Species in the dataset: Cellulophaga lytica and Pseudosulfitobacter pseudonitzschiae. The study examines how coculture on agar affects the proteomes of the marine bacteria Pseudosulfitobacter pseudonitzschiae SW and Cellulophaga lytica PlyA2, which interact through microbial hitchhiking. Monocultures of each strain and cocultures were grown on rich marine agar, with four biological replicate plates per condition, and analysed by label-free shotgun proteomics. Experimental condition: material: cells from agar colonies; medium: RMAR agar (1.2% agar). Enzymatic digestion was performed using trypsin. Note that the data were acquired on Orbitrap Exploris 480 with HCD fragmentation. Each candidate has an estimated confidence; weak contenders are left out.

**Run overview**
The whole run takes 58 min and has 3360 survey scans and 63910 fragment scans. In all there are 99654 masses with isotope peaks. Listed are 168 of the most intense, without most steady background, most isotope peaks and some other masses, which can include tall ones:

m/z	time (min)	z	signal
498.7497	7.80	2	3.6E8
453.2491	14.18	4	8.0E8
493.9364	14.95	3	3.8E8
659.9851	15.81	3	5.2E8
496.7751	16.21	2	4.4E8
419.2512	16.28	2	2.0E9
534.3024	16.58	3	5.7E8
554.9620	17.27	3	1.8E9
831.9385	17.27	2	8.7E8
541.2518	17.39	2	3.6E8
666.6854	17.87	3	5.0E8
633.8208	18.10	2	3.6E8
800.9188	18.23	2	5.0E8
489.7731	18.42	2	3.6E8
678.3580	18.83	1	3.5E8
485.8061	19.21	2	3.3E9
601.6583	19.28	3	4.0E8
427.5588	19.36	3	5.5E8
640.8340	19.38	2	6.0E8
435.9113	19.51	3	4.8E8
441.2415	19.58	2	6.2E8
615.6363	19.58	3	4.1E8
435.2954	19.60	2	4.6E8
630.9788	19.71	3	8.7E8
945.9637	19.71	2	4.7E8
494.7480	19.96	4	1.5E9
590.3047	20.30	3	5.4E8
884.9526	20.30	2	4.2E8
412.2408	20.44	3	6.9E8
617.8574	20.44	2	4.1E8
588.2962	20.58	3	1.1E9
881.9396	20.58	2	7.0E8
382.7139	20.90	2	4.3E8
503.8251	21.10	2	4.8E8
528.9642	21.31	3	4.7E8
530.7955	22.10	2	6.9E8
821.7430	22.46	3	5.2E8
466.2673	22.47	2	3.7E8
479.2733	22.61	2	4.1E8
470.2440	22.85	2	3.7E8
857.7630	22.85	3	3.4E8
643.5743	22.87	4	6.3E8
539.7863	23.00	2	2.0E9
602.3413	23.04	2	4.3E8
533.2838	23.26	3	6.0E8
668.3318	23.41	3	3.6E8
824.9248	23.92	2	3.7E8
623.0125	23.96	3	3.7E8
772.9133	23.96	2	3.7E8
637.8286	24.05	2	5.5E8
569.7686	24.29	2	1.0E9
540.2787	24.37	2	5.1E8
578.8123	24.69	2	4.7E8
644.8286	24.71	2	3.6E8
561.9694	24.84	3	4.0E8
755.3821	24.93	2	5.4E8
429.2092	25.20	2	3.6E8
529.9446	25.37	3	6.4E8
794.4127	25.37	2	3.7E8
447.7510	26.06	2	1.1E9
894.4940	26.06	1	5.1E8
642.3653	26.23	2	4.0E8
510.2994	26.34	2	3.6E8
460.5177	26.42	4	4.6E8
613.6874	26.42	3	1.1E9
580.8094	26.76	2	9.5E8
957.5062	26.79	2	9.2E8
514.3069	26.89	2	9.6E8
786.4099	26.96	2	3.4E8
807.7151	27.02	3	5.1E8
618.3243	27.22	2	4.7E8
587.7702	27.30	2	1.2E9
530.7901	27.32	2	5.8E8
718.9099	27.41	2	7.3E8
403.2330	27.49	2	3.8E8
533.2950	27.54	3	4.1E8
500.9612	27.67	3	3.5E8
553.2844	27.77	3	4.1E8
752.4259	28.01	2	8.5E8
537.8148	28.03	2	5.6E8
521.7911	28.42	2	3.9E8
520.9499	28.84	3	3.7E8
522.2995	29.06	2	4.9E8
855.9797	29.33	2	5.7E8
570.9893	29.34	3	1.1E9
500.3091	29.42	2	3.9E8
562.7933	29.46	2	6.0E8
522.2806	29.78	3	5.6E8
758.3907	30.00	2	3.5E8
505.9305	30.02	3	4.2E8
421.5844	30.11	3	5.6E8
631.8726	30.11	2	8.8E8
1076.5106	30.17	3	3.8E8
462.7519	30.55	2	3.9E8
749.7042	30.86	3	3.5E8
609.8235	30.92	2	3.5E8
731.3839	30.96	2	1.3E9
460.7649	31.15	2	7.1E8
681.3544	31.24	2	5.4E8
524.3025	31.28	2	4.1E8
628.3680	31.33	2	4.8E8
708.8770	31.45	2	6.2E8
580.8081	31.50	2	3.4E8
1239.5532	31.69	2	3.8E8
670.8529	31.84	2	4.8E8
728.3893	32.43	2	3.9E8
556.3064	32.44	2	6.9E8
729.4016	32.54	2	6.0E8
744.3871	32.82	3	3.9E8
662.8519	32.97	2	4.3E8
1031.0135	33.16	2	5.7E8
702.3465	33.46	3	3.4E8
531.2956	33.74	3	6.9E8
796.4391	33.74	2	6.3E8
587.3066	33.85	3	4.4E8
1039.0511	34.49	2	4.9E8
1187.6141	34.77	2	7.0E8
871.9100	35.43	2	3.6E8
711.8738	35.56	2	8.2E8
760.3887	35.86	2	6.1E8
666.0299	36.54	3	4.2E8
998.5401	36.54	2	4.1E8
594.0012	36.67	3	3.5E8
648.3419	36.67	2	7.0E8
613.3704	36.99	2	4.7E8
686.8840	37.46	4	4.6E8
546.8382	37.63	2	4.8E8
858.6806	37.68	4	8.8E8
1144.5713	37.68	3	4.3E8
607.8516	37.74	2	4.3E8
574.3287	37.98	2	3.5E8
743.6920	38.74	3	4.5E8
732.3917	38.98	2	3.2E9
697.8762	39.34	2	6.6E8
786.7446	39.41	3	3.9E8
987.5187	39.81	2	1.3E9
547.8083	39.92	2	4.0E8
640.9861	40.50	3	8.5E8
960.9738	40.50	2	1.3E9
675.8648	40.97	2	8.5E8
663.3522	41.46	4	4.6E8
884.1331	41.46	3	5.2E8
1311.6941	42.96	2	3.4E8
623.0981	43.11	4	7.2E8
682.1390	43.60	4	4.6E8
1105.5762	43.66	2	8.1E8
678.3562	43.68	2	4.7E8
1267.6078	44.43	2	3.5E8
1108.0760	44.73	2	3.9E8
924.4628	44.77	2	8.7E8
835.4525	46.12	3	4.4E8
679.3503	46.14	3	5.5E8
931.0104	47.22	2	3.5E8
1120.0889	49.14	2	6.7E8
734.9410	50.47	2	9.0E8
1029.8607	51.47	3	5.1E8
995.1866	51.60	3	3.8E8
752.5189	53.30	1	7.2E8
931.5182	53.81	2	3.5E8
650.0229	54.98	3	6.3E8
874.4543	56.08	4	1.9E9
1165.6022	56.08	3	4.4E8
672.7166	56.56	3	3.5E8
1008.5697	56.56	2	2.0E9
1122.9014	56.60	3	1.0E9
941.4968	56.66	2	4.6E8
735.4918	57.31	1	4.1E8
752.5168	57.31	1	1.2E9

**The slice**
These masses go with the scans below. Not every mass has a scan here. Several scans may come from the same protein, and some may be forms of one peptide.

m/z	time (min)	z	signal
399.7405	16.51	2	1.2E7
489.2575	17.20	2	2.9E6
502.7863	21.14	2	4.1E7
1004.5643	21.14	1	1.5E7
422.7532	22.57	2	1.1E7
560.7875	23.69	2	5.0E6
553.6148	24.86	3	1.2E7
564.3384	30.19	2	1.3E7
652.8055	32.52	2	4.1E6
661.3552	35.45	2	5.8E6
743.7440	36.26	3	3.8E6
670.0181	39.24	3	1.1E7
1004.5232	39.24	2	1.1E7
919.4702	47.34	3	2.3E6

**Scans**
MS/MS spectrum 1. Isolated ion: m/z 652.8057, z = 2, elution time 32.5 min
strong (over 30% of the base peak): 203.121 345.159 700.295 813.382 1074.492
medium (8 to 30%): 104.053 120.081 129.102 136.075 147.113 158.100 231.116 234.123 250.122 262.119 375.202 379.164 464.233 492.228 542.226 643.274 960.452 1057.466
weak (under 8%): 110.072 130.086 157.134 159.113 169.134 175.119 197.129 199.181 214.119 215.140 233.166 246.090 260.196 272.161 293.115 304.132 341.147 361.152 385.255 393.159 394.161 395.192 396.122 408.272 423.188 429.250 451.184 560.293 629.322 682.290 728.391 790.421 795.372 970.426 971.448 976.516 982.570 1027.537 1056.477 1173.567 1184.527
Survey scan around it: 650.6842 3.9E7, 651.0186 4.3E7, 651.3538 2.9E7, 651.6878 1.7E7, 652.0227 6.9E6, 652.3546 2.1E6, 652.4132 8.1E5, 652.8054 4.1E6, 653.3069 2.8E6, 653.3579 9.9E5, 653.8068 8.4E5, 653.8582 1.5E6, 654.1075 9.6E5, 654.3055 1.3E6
Ion assignments:
* 147.113 = y1
* 250.122 = y2
* 379.164 = y3
* 542.226 = y4
* 643.274 = y5
* 700.295 = y6
* 813.382 = y7
* 960.452 = y8
* 1074.492 = y9
* 1173.567 = y10
* 231.116 = b2
* 345.159 = b3
* 492.228 = b4
* 129.102 = y1-H2O
* 130.086 = y1-NH3
* 361.152 = y3-H2O
* 682.290 = y6-H2O
* 795.372 = y7-H2O
* 1056.477 = y9-H2O
* 1057.466 = y9-NH3
* 203.121 = a2
* 464.233 = a4
* 214.119 = VN internal
* 234.123 = NF-CO internal
* 262.119 = NF internal
* 272.161 = IGT internal
* 293.115 = YE internal
* 375.202 = NFI internal
* 394.161 = TYE internal
* 396.122 = YEC internal
* 451.184 = GTYE internal
* 104.053 = Imm-M
* 120.081 = Imm-F
* 136.075 = Imm-Y
Call: MVNFIGTYECK 90%
Protein: Transcriptional regulator MraZ (mraZ, F0RDS5)

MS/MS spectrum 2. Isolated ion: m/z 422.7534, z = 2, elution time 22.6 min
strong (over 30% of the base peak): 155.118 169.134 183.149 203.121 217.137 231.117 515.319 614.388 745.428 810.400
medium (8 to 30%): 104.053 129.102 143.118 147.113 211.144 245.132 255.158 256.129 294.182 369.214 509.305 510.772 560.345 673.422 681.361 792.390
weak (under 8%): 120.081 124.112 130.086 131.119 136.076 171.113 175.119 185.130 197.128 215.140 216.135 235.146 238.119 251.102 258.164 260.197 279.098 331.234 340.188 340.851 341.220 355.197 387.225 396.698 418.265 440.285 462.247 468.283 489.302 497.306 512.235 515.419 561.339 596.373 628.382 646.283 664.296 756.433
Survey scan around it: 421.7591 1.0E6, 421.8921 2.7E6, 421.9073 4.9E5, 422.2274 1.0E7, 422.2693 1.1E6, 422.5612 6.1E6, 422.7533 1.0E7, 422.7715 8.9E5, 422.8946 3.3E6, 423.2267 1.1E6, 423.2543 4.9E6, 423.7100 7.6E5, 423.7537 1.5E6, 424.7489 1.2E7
Ion assignments:
* 147.113 = y1
* 260.197 = y2
* 331.234 = y3
* 418.265 = y4
* 515.319 = y5
* 258.164 = y5^2+
* 614.388 = y6
* 745.428 = y7
* 231.117 = b2
* 129.102 = y1-H2O
* 130.086 = y1-NH3
* 497.306 = y5-H2O
* 596.373 = y6-H2O
* 203.121 = a2
* 169.134 = VP-CO internal
* 185.130 = AL internal
* 197.128 = VP internal
* 238.119 = PSA-H2O internal
* 256.129 = PSA internal
* 355.197 = VPSA internal
* 369.214 = PSAL internal
* 104.053 = Imm-M
Call: VMVPSALK 99%
Protein: Transcriptional regulator MraZ (mraZ, F0RDS5)

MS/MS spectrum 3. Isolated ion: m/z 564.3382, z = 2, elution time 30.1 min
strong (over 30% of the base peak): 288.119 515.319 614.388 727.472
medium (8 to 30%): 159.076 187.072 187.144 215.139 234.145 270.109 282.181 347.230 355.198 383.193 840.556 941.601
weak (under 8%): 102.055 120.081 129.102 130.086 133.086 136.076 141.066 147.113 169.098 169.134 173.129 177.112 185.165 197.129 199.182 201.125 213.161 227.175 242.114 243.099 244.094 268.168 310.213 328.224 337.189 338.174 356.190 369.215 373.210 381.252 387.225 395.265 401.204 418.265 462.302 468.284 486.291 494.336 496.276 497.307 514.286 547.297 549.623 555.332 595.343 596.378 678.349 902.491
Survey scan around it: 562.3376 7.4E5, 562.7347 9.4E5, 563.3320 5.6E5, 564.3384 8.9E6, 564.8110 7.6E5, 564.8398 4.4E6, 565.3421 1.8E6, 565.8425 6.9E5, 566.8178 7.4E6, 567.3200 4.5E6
Ion assignments:
* 147.113 = y1
* 234.145 = y2
* 347.230 = y3
* 418.265 = y4
* 515.319 = y5
* 614.388 = y6
* 727.472 = y7
* 840.556 = y8
* 941.601 = y9
* 187.072 = b2
* 288.119 = b3
* 401.204 = b4
* 514.286 = b5
* 129.102 = y1-H2O
* 130.086 = y1-NH3
* 497.307 = y5-H2O
* 596.378 = y6-H2O
* 462.302 = y9-H2O^2+
* 270.109 = b3-H2O
* 383.193 = b4-H2O
* 496.276 = b5-H2O
* 595.343 = b6-H2O
* 159.076 = a2
* 373.210 = a4
* 486.291 = a5
* 555.332 = prec-H2O^2+
* 169.098 = PA internal
* 169.134 = VP-CO internal
* 173.129 = LS-CO internal
* 185.165 = LV-CO internal
* 187.144 = TI-CO internal
* 197.129 = VP internal
* 199.182 = IL-CO internal
* 201.125 = LS internal
* 213.161 = LV internal
* 215.139 = TI internal
* 227.175 = IL internal
* 268.168 = VPA internal
* 282.181 = PAL internal
* 310.213 = LVP internal
* 328.224 = TIL internal
* 369.215 = PALS internal
* 381.252 = LVPA internal
* 102.055 = Imm-E
Call: GETILVPALSK 99%
Protein: Phosphohexomutase (Celly_0511, F0RA17)

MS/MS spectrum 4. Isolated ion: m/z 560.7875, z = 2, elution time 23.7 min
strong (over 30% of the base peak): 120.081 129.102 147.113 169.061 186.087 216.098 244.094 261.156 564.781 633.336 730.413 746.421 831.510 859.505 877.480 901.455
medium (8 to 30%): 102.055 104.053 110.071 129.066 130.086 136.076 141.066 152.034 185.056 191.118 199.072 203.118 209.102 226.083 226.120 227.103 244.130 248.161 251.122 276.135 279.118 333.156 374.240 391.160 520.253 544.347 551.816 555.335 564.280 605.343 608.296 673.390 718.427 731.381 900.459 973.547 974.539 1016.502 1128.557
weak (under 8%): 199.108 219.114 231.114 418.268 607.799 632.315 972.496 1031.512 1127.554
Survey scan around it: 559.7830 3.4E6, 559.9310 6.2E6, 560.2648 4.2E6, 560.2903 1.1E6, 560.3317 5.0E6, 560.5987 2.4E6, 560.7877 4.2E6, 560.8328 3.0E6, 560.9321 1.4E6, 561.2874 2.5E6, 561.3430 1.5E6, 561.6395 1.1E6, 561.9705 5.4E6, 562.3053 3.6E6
Ion assignments:
* 147.113 = y1
* 544.347 = y5
* 673.390 = y6
* 730.413 = y7
* 877.480 = y8
* 244.094 = b2
* 391.160 = b3
* 129.102 = y1-H2O
* 130.086 = y1-NH3
* 226.083 = b2-H2O
* 216.098 = a2
* 102.055 = Imm-E
* 120.081 = Imm-F
Call: NEFGEANLVK 99%
Protein: Phosphohexomutase (Celly_0511, F0RA17)
Apparently also in the isolation window: GQFMSPESMQHAVTK [z=3] - b2 186.087, y2 248.161, b3 333.156, y4 418.268, y8 901.455, y10 1127.554

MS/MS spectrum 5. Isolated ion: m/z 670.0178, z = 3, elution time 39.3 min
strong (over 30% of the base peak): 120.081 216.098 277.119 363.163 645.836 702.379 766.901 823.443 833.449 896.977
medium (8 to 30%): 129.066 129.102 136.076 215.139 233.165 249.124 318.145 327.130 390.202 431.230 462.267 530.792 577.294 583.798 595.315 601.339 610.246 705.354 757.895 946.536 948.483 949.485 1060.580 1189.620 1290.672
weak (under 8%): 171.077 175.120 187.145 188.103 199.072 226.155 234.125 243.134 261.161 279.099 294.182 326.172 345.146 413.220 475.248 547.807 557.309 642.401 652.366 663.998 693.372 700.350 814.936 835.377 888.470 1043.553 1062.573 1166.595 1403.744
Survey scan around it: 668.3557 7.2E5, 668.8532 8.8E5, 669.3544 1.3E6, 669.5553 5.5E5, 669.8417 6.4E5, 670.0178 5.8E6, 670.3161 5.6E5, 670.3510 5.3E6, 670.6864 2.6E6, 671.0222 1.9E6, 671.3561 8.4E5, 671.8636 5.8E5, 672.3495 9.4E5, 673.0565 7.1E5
Ion assignments:
* 175.120 = y1
* 462.267 = y4
* 577.294 = y5
* 705.354 = y6
* 833.449 = y7
* 946.536 = y8
* 1060.580 = y9
* 530.792 = y9^2+
* 1189.620 = y10
* 595.315 = y10^2+
* 1290.672 = y11
* 645.836 = y11^2+
* 1403.744 = y12
* 702.379 = y12^2+
* 766.901 = y13^2+
* 823.443 = y14^2+
* 896.977 = y15^2+
* 216.098 = b2
* 363.163 = b3
* 1043.553 = y9-NH3
* 693.372 = y12-H2O^2+
* 757.895 = y13-H2O^2+
* 814.936 = y14-NH3^2+
* 888.470 = y15-NH3^2+
* 199.072 = b2-NH3
* 188.103 = a2
* 187.145 = LT-CO internal
* 215.139 = LT internal
* 233.165 = FI-CO internal
* 243.134 = IE internal
* 261.161 = FI internal
* 390.202 = FIE internal
* 120.081 = Imm-F
Call: TNFIELTENIKQDVTSR 99%
Protein: Phosphohexomutase (Celly_0511, F0RA17)

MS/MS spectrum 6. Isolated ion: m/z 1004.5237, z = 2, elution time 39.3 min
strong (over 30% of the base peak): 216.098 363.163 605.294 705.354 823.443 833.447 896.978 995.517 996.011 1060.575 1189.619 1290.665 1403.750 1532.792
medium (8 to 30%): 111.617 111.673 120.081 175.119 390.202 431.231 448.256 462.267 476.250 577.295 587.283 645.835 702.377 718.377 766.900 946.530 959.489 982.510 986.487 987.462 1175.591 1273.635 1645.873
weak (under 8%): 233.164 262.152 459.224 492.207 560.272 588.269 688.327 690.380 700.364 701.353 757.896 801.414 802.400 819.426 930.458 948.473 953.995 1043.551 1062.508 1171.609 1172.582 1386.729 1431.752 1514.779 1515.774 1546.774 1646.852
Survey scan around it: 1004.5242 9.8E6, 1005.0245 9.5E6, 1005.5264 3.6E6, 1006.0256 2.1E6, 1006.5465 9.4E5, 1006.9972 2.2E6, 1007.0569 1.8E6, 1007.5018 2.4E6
The same neutral mass as scan 5, at another charge and at about the same time. The peaks in common include that scan's y10, y11, y11^2+, y12, y12^2+, y13^2+, y14^2+ and y15^2+.
Ion assignments:
* 175.119 = y1
* 262.152 = y2
* 462.267 = y4
* 577.295 = y5
* 705.354 = y6
* 833.447 = y7
* 946.530 = y8
* 1060.575 = y9
* 1189.619 = y10
* 1290.665 = y11
* 645.835 = y11^2+
* 1403.750 = y12
* 702.377 = y12^2+
* 1532.792 = y13
* 766.900 = y13^2+
* 823.443 = y14^2+
* 896.978 = y15^2+
* 953.995 = y16^2+
* 216.098 = b2
* 363.163 = b3
* 476.250 = b4
* 605.294 = b5
* 718.377 = b6
* 819.426 = b7
* 948.473 = b8
* 1062.508 = b9
* 1175.591 = b10
* 1431.752 = b12
* 1546.774 = b13
* 560.272 = y5-NH3
* 688.327 = y6-NH3
* 1043.551 = y9-NH3
* 1171.609 = y10-H2O
* 1172.582 = y10-NH3
* 1273.635 = y11-NH3
* 1386.729 = y12-NH3
* 1514.779 = y13-H2O
* 1515.774 = y13-NH3
* 757.896 = y13-H2O^2+
* 459.224 = b4-NH3
* 587.283 = b5-H2O
* 588.269 = b5-NH3
* 700.364 = b6-H2O
* 701.353 = b6-NH3
* 801.414 = b7-H2O
* 802.400 = b7-NH3
* 930.458 = b8-H2O
* 448.256 = a4
* 690.380 = a6
* 995.517 = prec-H2O^2+
* 996.011 = prec-NH3^2+
* 390.202 = FIE internal
* 120.081 = Imm-F
Call: TNFIELTENIKQDVTSR 99%
Protein: Phosphohexomutase (Celly_0511, F0RA17)

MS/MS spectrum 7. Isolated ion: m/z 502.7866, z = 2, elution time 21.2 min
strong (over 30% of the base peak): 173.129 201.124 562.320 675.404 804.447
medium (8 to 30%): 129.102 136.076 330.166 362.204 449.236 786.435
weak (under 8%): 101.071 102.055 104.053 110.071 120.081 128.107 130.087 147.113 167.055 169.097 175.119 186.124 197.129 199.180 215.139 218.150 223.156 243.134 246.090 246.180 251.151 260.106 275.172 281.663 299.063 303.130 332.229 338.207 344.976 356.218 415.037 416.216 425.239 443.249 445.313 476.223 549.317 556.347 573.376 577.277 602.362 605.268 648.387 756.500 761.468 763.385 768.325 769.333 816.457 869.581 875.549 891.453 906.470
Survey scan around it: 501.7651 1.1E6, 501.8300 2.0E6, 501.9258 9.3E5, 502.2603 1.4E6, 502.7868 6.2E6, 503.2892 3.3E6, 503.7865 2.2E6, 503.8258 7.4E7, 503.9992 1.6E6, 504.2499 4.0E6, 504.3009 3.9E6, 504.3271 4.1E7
Ion assignments:
* 147.113 = y1
* 218.150 = y2
* 275.172 = y3
* 362.204 = y4
* 449.236 = y5
* 562.320 = y6
* 281.663 = y6^2+
* 675.404 = y7
* 338.207 = y7^2+
* 804.447 = y8
* 201.124 = b2
* 330.166 = b3
* 443.249 = b4
* 129.102 = y1-H2O
* 130.087 = y1-NH3
* 786.435 = y8-H2O
* 425.239 = b4-H2O
* 173.129 = a2
* 215.139 = IE-CO internal
* 243.134 = IE internal
* 303.130 = SSGA internal
* 356.218 = IEI internal
* 102.055 = Imm-E
Call: SIEIISSGAK 99%
Protein: Phosphohexomutase (Celly_0511, F0RA17)

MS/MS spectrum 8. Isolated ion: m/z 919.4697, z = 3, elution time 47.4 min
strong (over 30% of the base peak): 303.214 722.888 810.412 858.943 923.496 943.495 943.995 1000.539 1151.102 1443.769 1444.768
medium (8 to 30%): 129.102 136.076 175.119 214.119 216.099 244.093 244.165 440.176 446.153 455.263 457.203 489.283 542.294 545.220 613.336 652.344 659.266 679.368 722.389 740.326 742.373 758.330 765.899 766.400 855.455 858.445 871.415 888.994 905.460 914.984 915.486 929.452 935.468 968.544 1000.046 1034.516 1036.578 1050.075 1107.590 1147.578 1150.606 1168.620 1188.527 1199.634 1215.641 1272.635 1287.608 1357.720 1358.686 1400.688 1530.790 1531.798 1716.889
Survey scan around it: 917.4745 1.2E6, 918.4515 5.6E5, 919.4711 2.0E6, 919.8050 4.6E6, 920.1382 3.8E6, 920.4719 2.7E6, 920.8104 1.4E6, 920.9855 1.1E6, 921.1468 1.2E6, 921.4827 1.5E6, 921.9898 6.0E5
Ion assignments:
* 175.119 = y1
* 303.214 = y2
* 489.283 = y4
* 652.344 = y5
* 810.412 = y7
* 923.496 = y8
* 1036.578 = y9
* 1199.634 = y10
* 1443.769 = y12
* 722.389 = y12^2+
* 1530.790 = y13
* 765.899 = y13^2+
* 858.445 = y15^2+
* 914.984 = y16^2+
* 943.495 = y17^2+
* 1000.046 = y18^2+
* 1150.606 = y21^2+
* 214.119 = b3
* 457.203 = b5
* 659.266 = b7
* 758.330 = b8
* 871.415 = b9
* 440.176 = b5-NH3
* 740.326 = b8-H2O
* 216.099 = QS internal
* 244.093 = NE internal
* 446.153 = NESD internal
* 136.076 = Imm-Y
* 722.888 = y12^2+ M+1
* 766.400 = y13^2+ M+1
* 915.486 = y16^2+ M+1
* 943.995 = y17^2+ M+1
* 1444.768 = y12 M+1
* 1531.798 = y13 M+1
Call: GGVNESDVIGLGQSPFYILSAYADKR 99%
Protein: Lipid A 3-O-deacylase-related protein (Celly_1979, F0RDA0)
Apparently also in the isolation window: LGIHTEMFSDGVLPLIESGVITGEDK [z=3] - y9 905.460, b8 929.452, y11 1147.578, b12 1287.608, y13 1357.720, b13 1400.688

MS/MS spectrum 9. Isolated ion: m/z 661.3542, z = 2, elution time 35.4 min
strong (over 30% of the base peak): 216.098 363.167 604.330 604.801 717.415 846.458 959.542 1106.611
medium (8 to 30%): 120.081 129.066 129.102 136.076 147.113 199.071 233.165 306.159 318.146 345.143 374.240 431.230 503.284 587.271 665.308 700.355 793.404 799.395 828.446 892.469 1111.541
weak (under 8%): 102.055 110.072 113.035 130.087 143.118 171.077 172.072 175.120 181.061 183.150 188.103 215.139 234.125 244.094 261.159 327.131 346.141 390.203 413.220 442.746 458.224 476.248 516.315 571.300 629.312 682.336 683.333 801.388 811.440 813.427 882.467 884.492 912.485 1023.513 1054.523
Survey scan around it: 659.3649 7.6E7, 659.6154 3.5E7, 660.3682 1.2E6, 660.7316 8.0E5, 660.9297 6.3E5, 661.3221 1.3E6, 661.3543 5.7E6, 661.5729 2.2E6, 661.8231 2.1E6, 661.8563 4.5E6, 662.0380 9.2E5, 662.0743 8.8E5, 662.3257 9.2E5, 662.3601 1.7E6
Against scan 5, the neutral mass is about 686.34 Da lighter. The peaks in common include scan 5's b2 and b3. Shifted by that mass: scan 5's y7 to 147.113 (y1 here), y9 to 374.240 (y3 here), y10 to 503.284 (y4 here), y11 to 604.330 (y5 here), y12 to 717.415 (y6 here).
Ion assignments:
* 147.113 = y1
* 374.240 = y3
* 503.284 = y4
* 604.330 = y5
* 717.415 = y6
* 846.458 = y7
* 959.542 = y8
* 1106.611 = y9
* 216.098 = b2
* 363.167 = b3
* 476.248 = b4
* 129.102 = y1-H2O
* 130.087 = y1-NH3
* 828.446 = y7-H2O
* 199.071 = b2-NH3
* 346.141 = b3-NH3
* 188.103 = a2
* 215.139 = LT internal
* 233.165 = FI-CO internal
* 244.094 = EN internal
* 261.159 = FI internal
* 327.131 = TEN-H2O internal
* 345.143 = TEN internal
* 390.203 = FIE internal
* 458.224 = LTEN internal
* 102.055 = Imm-E
* 120.081 = Imm-F
Call: TNFIELTENIK 99%
Protein: Phosphohexomutase (Celly_0511, F0RA17)

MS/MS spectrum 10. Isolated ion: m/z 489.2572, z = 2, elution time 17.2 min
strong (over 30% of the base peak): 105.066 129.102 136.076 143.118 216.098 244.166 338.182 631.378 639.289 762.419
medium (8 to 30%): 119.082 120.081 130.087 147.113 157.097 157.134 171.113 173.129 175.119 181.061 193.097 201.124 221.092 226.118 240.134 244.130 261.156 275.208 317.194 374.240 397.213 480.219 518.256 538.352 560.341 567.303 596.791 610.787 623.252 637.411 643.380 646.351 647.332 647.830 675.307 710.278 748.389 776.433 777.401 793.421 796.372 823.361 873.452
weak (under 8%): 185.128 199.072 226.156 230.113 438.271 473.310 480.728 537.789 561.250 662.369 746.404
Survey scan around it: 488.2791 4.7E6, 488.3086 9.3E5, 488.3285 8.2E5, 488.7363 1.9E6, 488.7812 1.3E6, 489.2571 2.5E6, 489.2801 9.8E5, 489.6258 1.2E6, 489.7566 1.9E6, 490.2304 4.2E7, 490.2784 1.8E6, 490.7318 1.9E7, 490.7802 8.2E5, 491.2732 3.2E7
Ion assignments:
* 147.113 = y1
* 261.156 = y2
* 374.240 = y3
* 473.310 = y4
* 560.341 = y5
* 631.378 = y6
* 762.419 = y7
* 216.098 = b2
* 129.102 = y1-H2O
* 130.087 = y1-NH3
* 244.130 = y2-NH3
* 873.452 = y8-NH3
* 199.072 = b2-NH3
Call: SQMASVLNK 99%
Protein: Transcriptional regulator MraZ (mraZ, F0RDS5)

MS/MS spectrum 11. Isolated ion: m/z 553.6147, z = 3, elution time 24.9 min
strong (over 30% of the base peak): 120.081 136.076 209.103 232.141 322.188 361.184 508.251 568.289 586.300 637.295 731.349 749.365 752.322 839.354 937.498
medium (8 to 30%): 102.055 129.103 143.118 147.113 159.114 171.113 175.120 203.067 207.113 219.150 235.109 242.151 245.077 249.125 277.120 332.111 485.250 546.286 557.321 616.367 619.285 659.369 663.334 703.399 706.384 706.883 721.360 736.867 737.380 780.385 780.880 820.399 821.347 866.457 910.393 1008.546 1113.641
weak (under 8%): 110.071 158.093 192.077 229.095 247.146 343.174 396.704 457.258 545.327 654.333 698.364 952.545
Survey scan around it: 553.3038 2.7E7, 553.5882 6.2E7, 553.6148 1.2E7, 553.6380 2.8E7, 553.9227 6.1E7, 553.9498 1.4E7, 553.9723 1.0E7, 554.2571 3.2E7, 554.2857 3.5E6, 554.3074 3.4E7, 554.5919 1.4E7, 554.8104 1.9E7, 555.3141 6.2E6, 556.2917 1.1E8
Ion assignments: no ion series assigned
Call: unidentified

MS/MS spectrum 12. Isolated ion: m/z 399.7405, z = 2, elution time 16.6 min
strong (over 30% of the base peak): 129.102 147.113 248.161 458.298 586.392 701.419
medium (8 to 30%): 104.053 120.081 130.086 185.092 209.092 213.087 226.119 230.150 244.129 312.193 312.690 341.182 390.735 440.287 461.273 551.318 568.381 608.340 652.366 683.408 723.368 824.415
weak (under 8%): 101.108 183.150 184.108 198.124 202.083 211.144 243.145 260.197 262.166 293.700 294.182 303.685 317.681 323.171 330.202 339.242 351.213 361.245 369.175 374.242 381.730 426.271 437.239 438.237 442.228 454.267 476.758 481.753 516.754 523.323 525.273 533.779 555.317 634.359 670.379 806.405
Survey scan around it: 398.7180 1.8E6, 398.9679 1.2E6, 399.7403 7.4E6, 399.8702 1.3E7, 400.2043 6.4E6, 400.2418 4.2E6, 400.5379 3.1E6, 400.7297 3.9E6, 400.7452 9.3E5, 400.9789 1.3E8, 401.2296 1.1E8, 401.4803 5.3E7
Ion assignments: no ion series assigned
Call: no confident match
Several fragments fit a peptide of similar m/z: MNKTDFSNLK [z=3] - y1 147.113, y2 260.197, y3 374.242, y4 461.273, y5 608.340, y6 723.368, y7 824.415

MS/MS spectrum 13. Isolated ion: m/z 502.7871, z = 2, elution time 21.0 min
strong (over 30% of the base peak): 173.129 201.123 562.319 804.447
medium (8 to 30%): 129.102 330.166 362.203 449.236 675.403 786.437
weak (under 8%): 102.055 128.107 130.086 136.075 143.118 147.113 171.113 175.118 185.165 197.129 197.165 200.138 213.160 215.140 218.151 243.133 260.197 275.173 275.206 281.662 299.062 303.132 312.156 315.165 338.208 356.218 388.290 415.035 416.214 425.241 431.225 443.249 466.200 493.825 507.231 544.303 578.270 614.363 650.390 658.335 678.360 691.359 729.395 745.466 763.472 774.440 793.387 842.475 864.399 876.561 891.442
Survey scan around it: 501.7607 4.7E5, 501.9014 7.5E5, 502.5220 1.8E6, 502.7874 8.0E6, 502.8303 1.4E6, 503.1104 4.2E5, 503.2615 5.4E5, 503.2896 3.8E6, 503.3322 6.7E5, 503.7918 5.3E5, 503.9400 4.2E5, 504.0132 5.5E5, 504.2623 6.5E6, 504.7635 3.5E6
The same precursor as scan 7 and at about the same time. Recurring here: scan 7's y3, y4, y5, y6, y6^2+, y7, y7^2+ and y8.
Ion assignments:
* 147.113 = y1
* 218.151 = y2
* 275.173 = y3
* 362.203 = y4
* 449.236 = y5
* 562.319 = y6
* 281.662 = y6^2+
* 675.403 = y7
* 338.208 = y7^2+
* 804.447 = y8
* 201.123 = b2
* 330.166 = b3
* 443.249 = b4
* 129.102 = y1-H2O
* 130.086 = y1-NH3
* 200.138 = y2-H2O
* 431.225 = y5-H2O
* 786.437 = y8-H2O
* 312.156 = b3-H2O
* 425.241 = b4-H2O
* 173.129 = a2
* 215.140 = IE-CO internal
* 243.133 = IE internal
* 303.132 = SSGA internal
* 356.218 = IEI internal
* 102.055 = Imm-E
Call: SIEIISSGAK 99%
Protein: Phosphohexomutase (Celly_0511, F0RA17)
Apparently also in the isolation window: SINLAMSNR [z=2] - y1 175.118, b3 315.165, y4 507.231, y5 578.270, y6 691.359

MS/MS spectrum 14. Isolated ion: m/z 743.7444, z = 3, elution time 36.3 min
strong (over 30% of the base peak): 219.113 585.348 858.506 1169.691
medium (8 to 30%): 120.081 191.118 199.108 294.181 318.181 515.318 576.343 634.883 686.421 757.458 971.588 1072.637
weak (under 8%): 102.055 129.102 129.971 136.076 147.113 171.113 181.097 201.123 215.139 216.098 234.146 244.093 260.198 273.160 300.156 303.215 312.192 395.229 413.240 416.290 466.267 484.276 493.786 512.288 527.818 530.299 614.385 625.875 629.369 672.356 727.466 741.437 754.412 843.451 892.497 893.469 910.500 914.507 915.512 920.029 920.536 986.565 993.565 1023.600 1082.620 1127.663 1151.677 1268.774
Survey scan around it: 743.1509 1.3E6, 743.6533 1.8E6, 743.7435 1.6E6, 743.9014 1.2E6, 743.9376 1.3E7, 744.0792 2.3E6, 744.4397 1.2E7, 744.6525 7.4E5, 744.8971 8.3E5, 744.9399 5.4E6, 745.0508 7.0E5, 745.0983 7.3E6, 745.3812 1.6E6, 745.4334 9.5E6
Compared with scan 3, this peptide measures about 1101.55 Da heavier. The peaks in common include scan 3's y1, y2, y5, y6 and y7.
Ion assignments:
* 147.113 = y1
* 234.146 = y2
* 515.318 = y5
* 614.385 = y6
* 727.466 = y7
* 1127.663 = y11
* 920.029 = y18^2+
* 993.565 = y19^2+
* 244.093 = b2
* 129.102 = y1-H2O
* 201.123 = y4-NH3^2+
* 216.098 = a2
* 102.055 = Imm-E
* 120.081 = Imm-F
* 920.536 = y18^2+ M+1
Call: NEFGEANLVKGETILVPALSK 90%
Protein: Phosphohexomutase (Celly_0511, F0RA17)
Apparently also in the isolation window: FAVPTLTAGNVGVLK [z=2] - b2 219.113, y2 260.198, b3 318.181, y7 686.421, y8 757.458, y9 858.506, y10 971.588, y11 1072.637, y12 1169.691

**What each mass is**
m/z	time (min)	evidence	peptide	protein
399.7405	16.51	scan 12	unknown	-
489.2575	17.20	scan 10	SQMASVLNK	mraZ
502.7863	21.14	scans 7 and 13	SIEIISSGAK	Phosphohexomutase (F0RA17)
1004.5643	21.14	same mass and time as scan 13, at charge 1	SIEIISSGAK	Phosphohexomutase (F0RA17)
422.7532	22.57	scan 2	VMVPSALK	mraZ
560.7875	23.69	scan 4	NEFGEANLVK	Phosphohexomutase (F0RA17)
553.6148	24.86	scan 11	unknown	-
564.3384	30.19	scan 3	GETILVPALSK	Phosphohexomutase (F0RA17)
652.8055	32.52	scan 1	MVNFIGTYECK	mraZ
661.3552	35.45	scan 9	TNFIELTENIK	Phosphohexomutase (F0RA17)
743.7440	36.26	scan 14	NEFGEANLVKGETILVPALSK	Phosphohexomutase (F0RA17)
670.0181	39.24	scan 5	TNFIELTENIKQDVTSR	Phosphohexomutase (F0RA17)
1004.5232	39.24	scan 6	TNFIELTENIKQDVTSR	Phosphohexomutase (F0RA17)
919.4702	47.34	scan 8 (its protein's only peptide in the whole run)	GGVNESDVIGLGQSPFYILSAYADKR	Lipid A 3-O-deacylase-related protein (F0RDA0) (rests on one peptide)

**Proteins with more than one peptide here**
- Scans 1, 2 and 10: 3 peptides of Transcriptional regulator MraZ (mraZ, F0RDS5). These scans cover residues 1-11 and 18-34 of its 154 residues.
- Scans 3, 4, 5, 6, 7, 9, 13 and 14: 6 peptides of Phosphohexomutase (Celly_0511, F0RA17). These scans cover residues 251-267 and 284-314 of its 320 residues.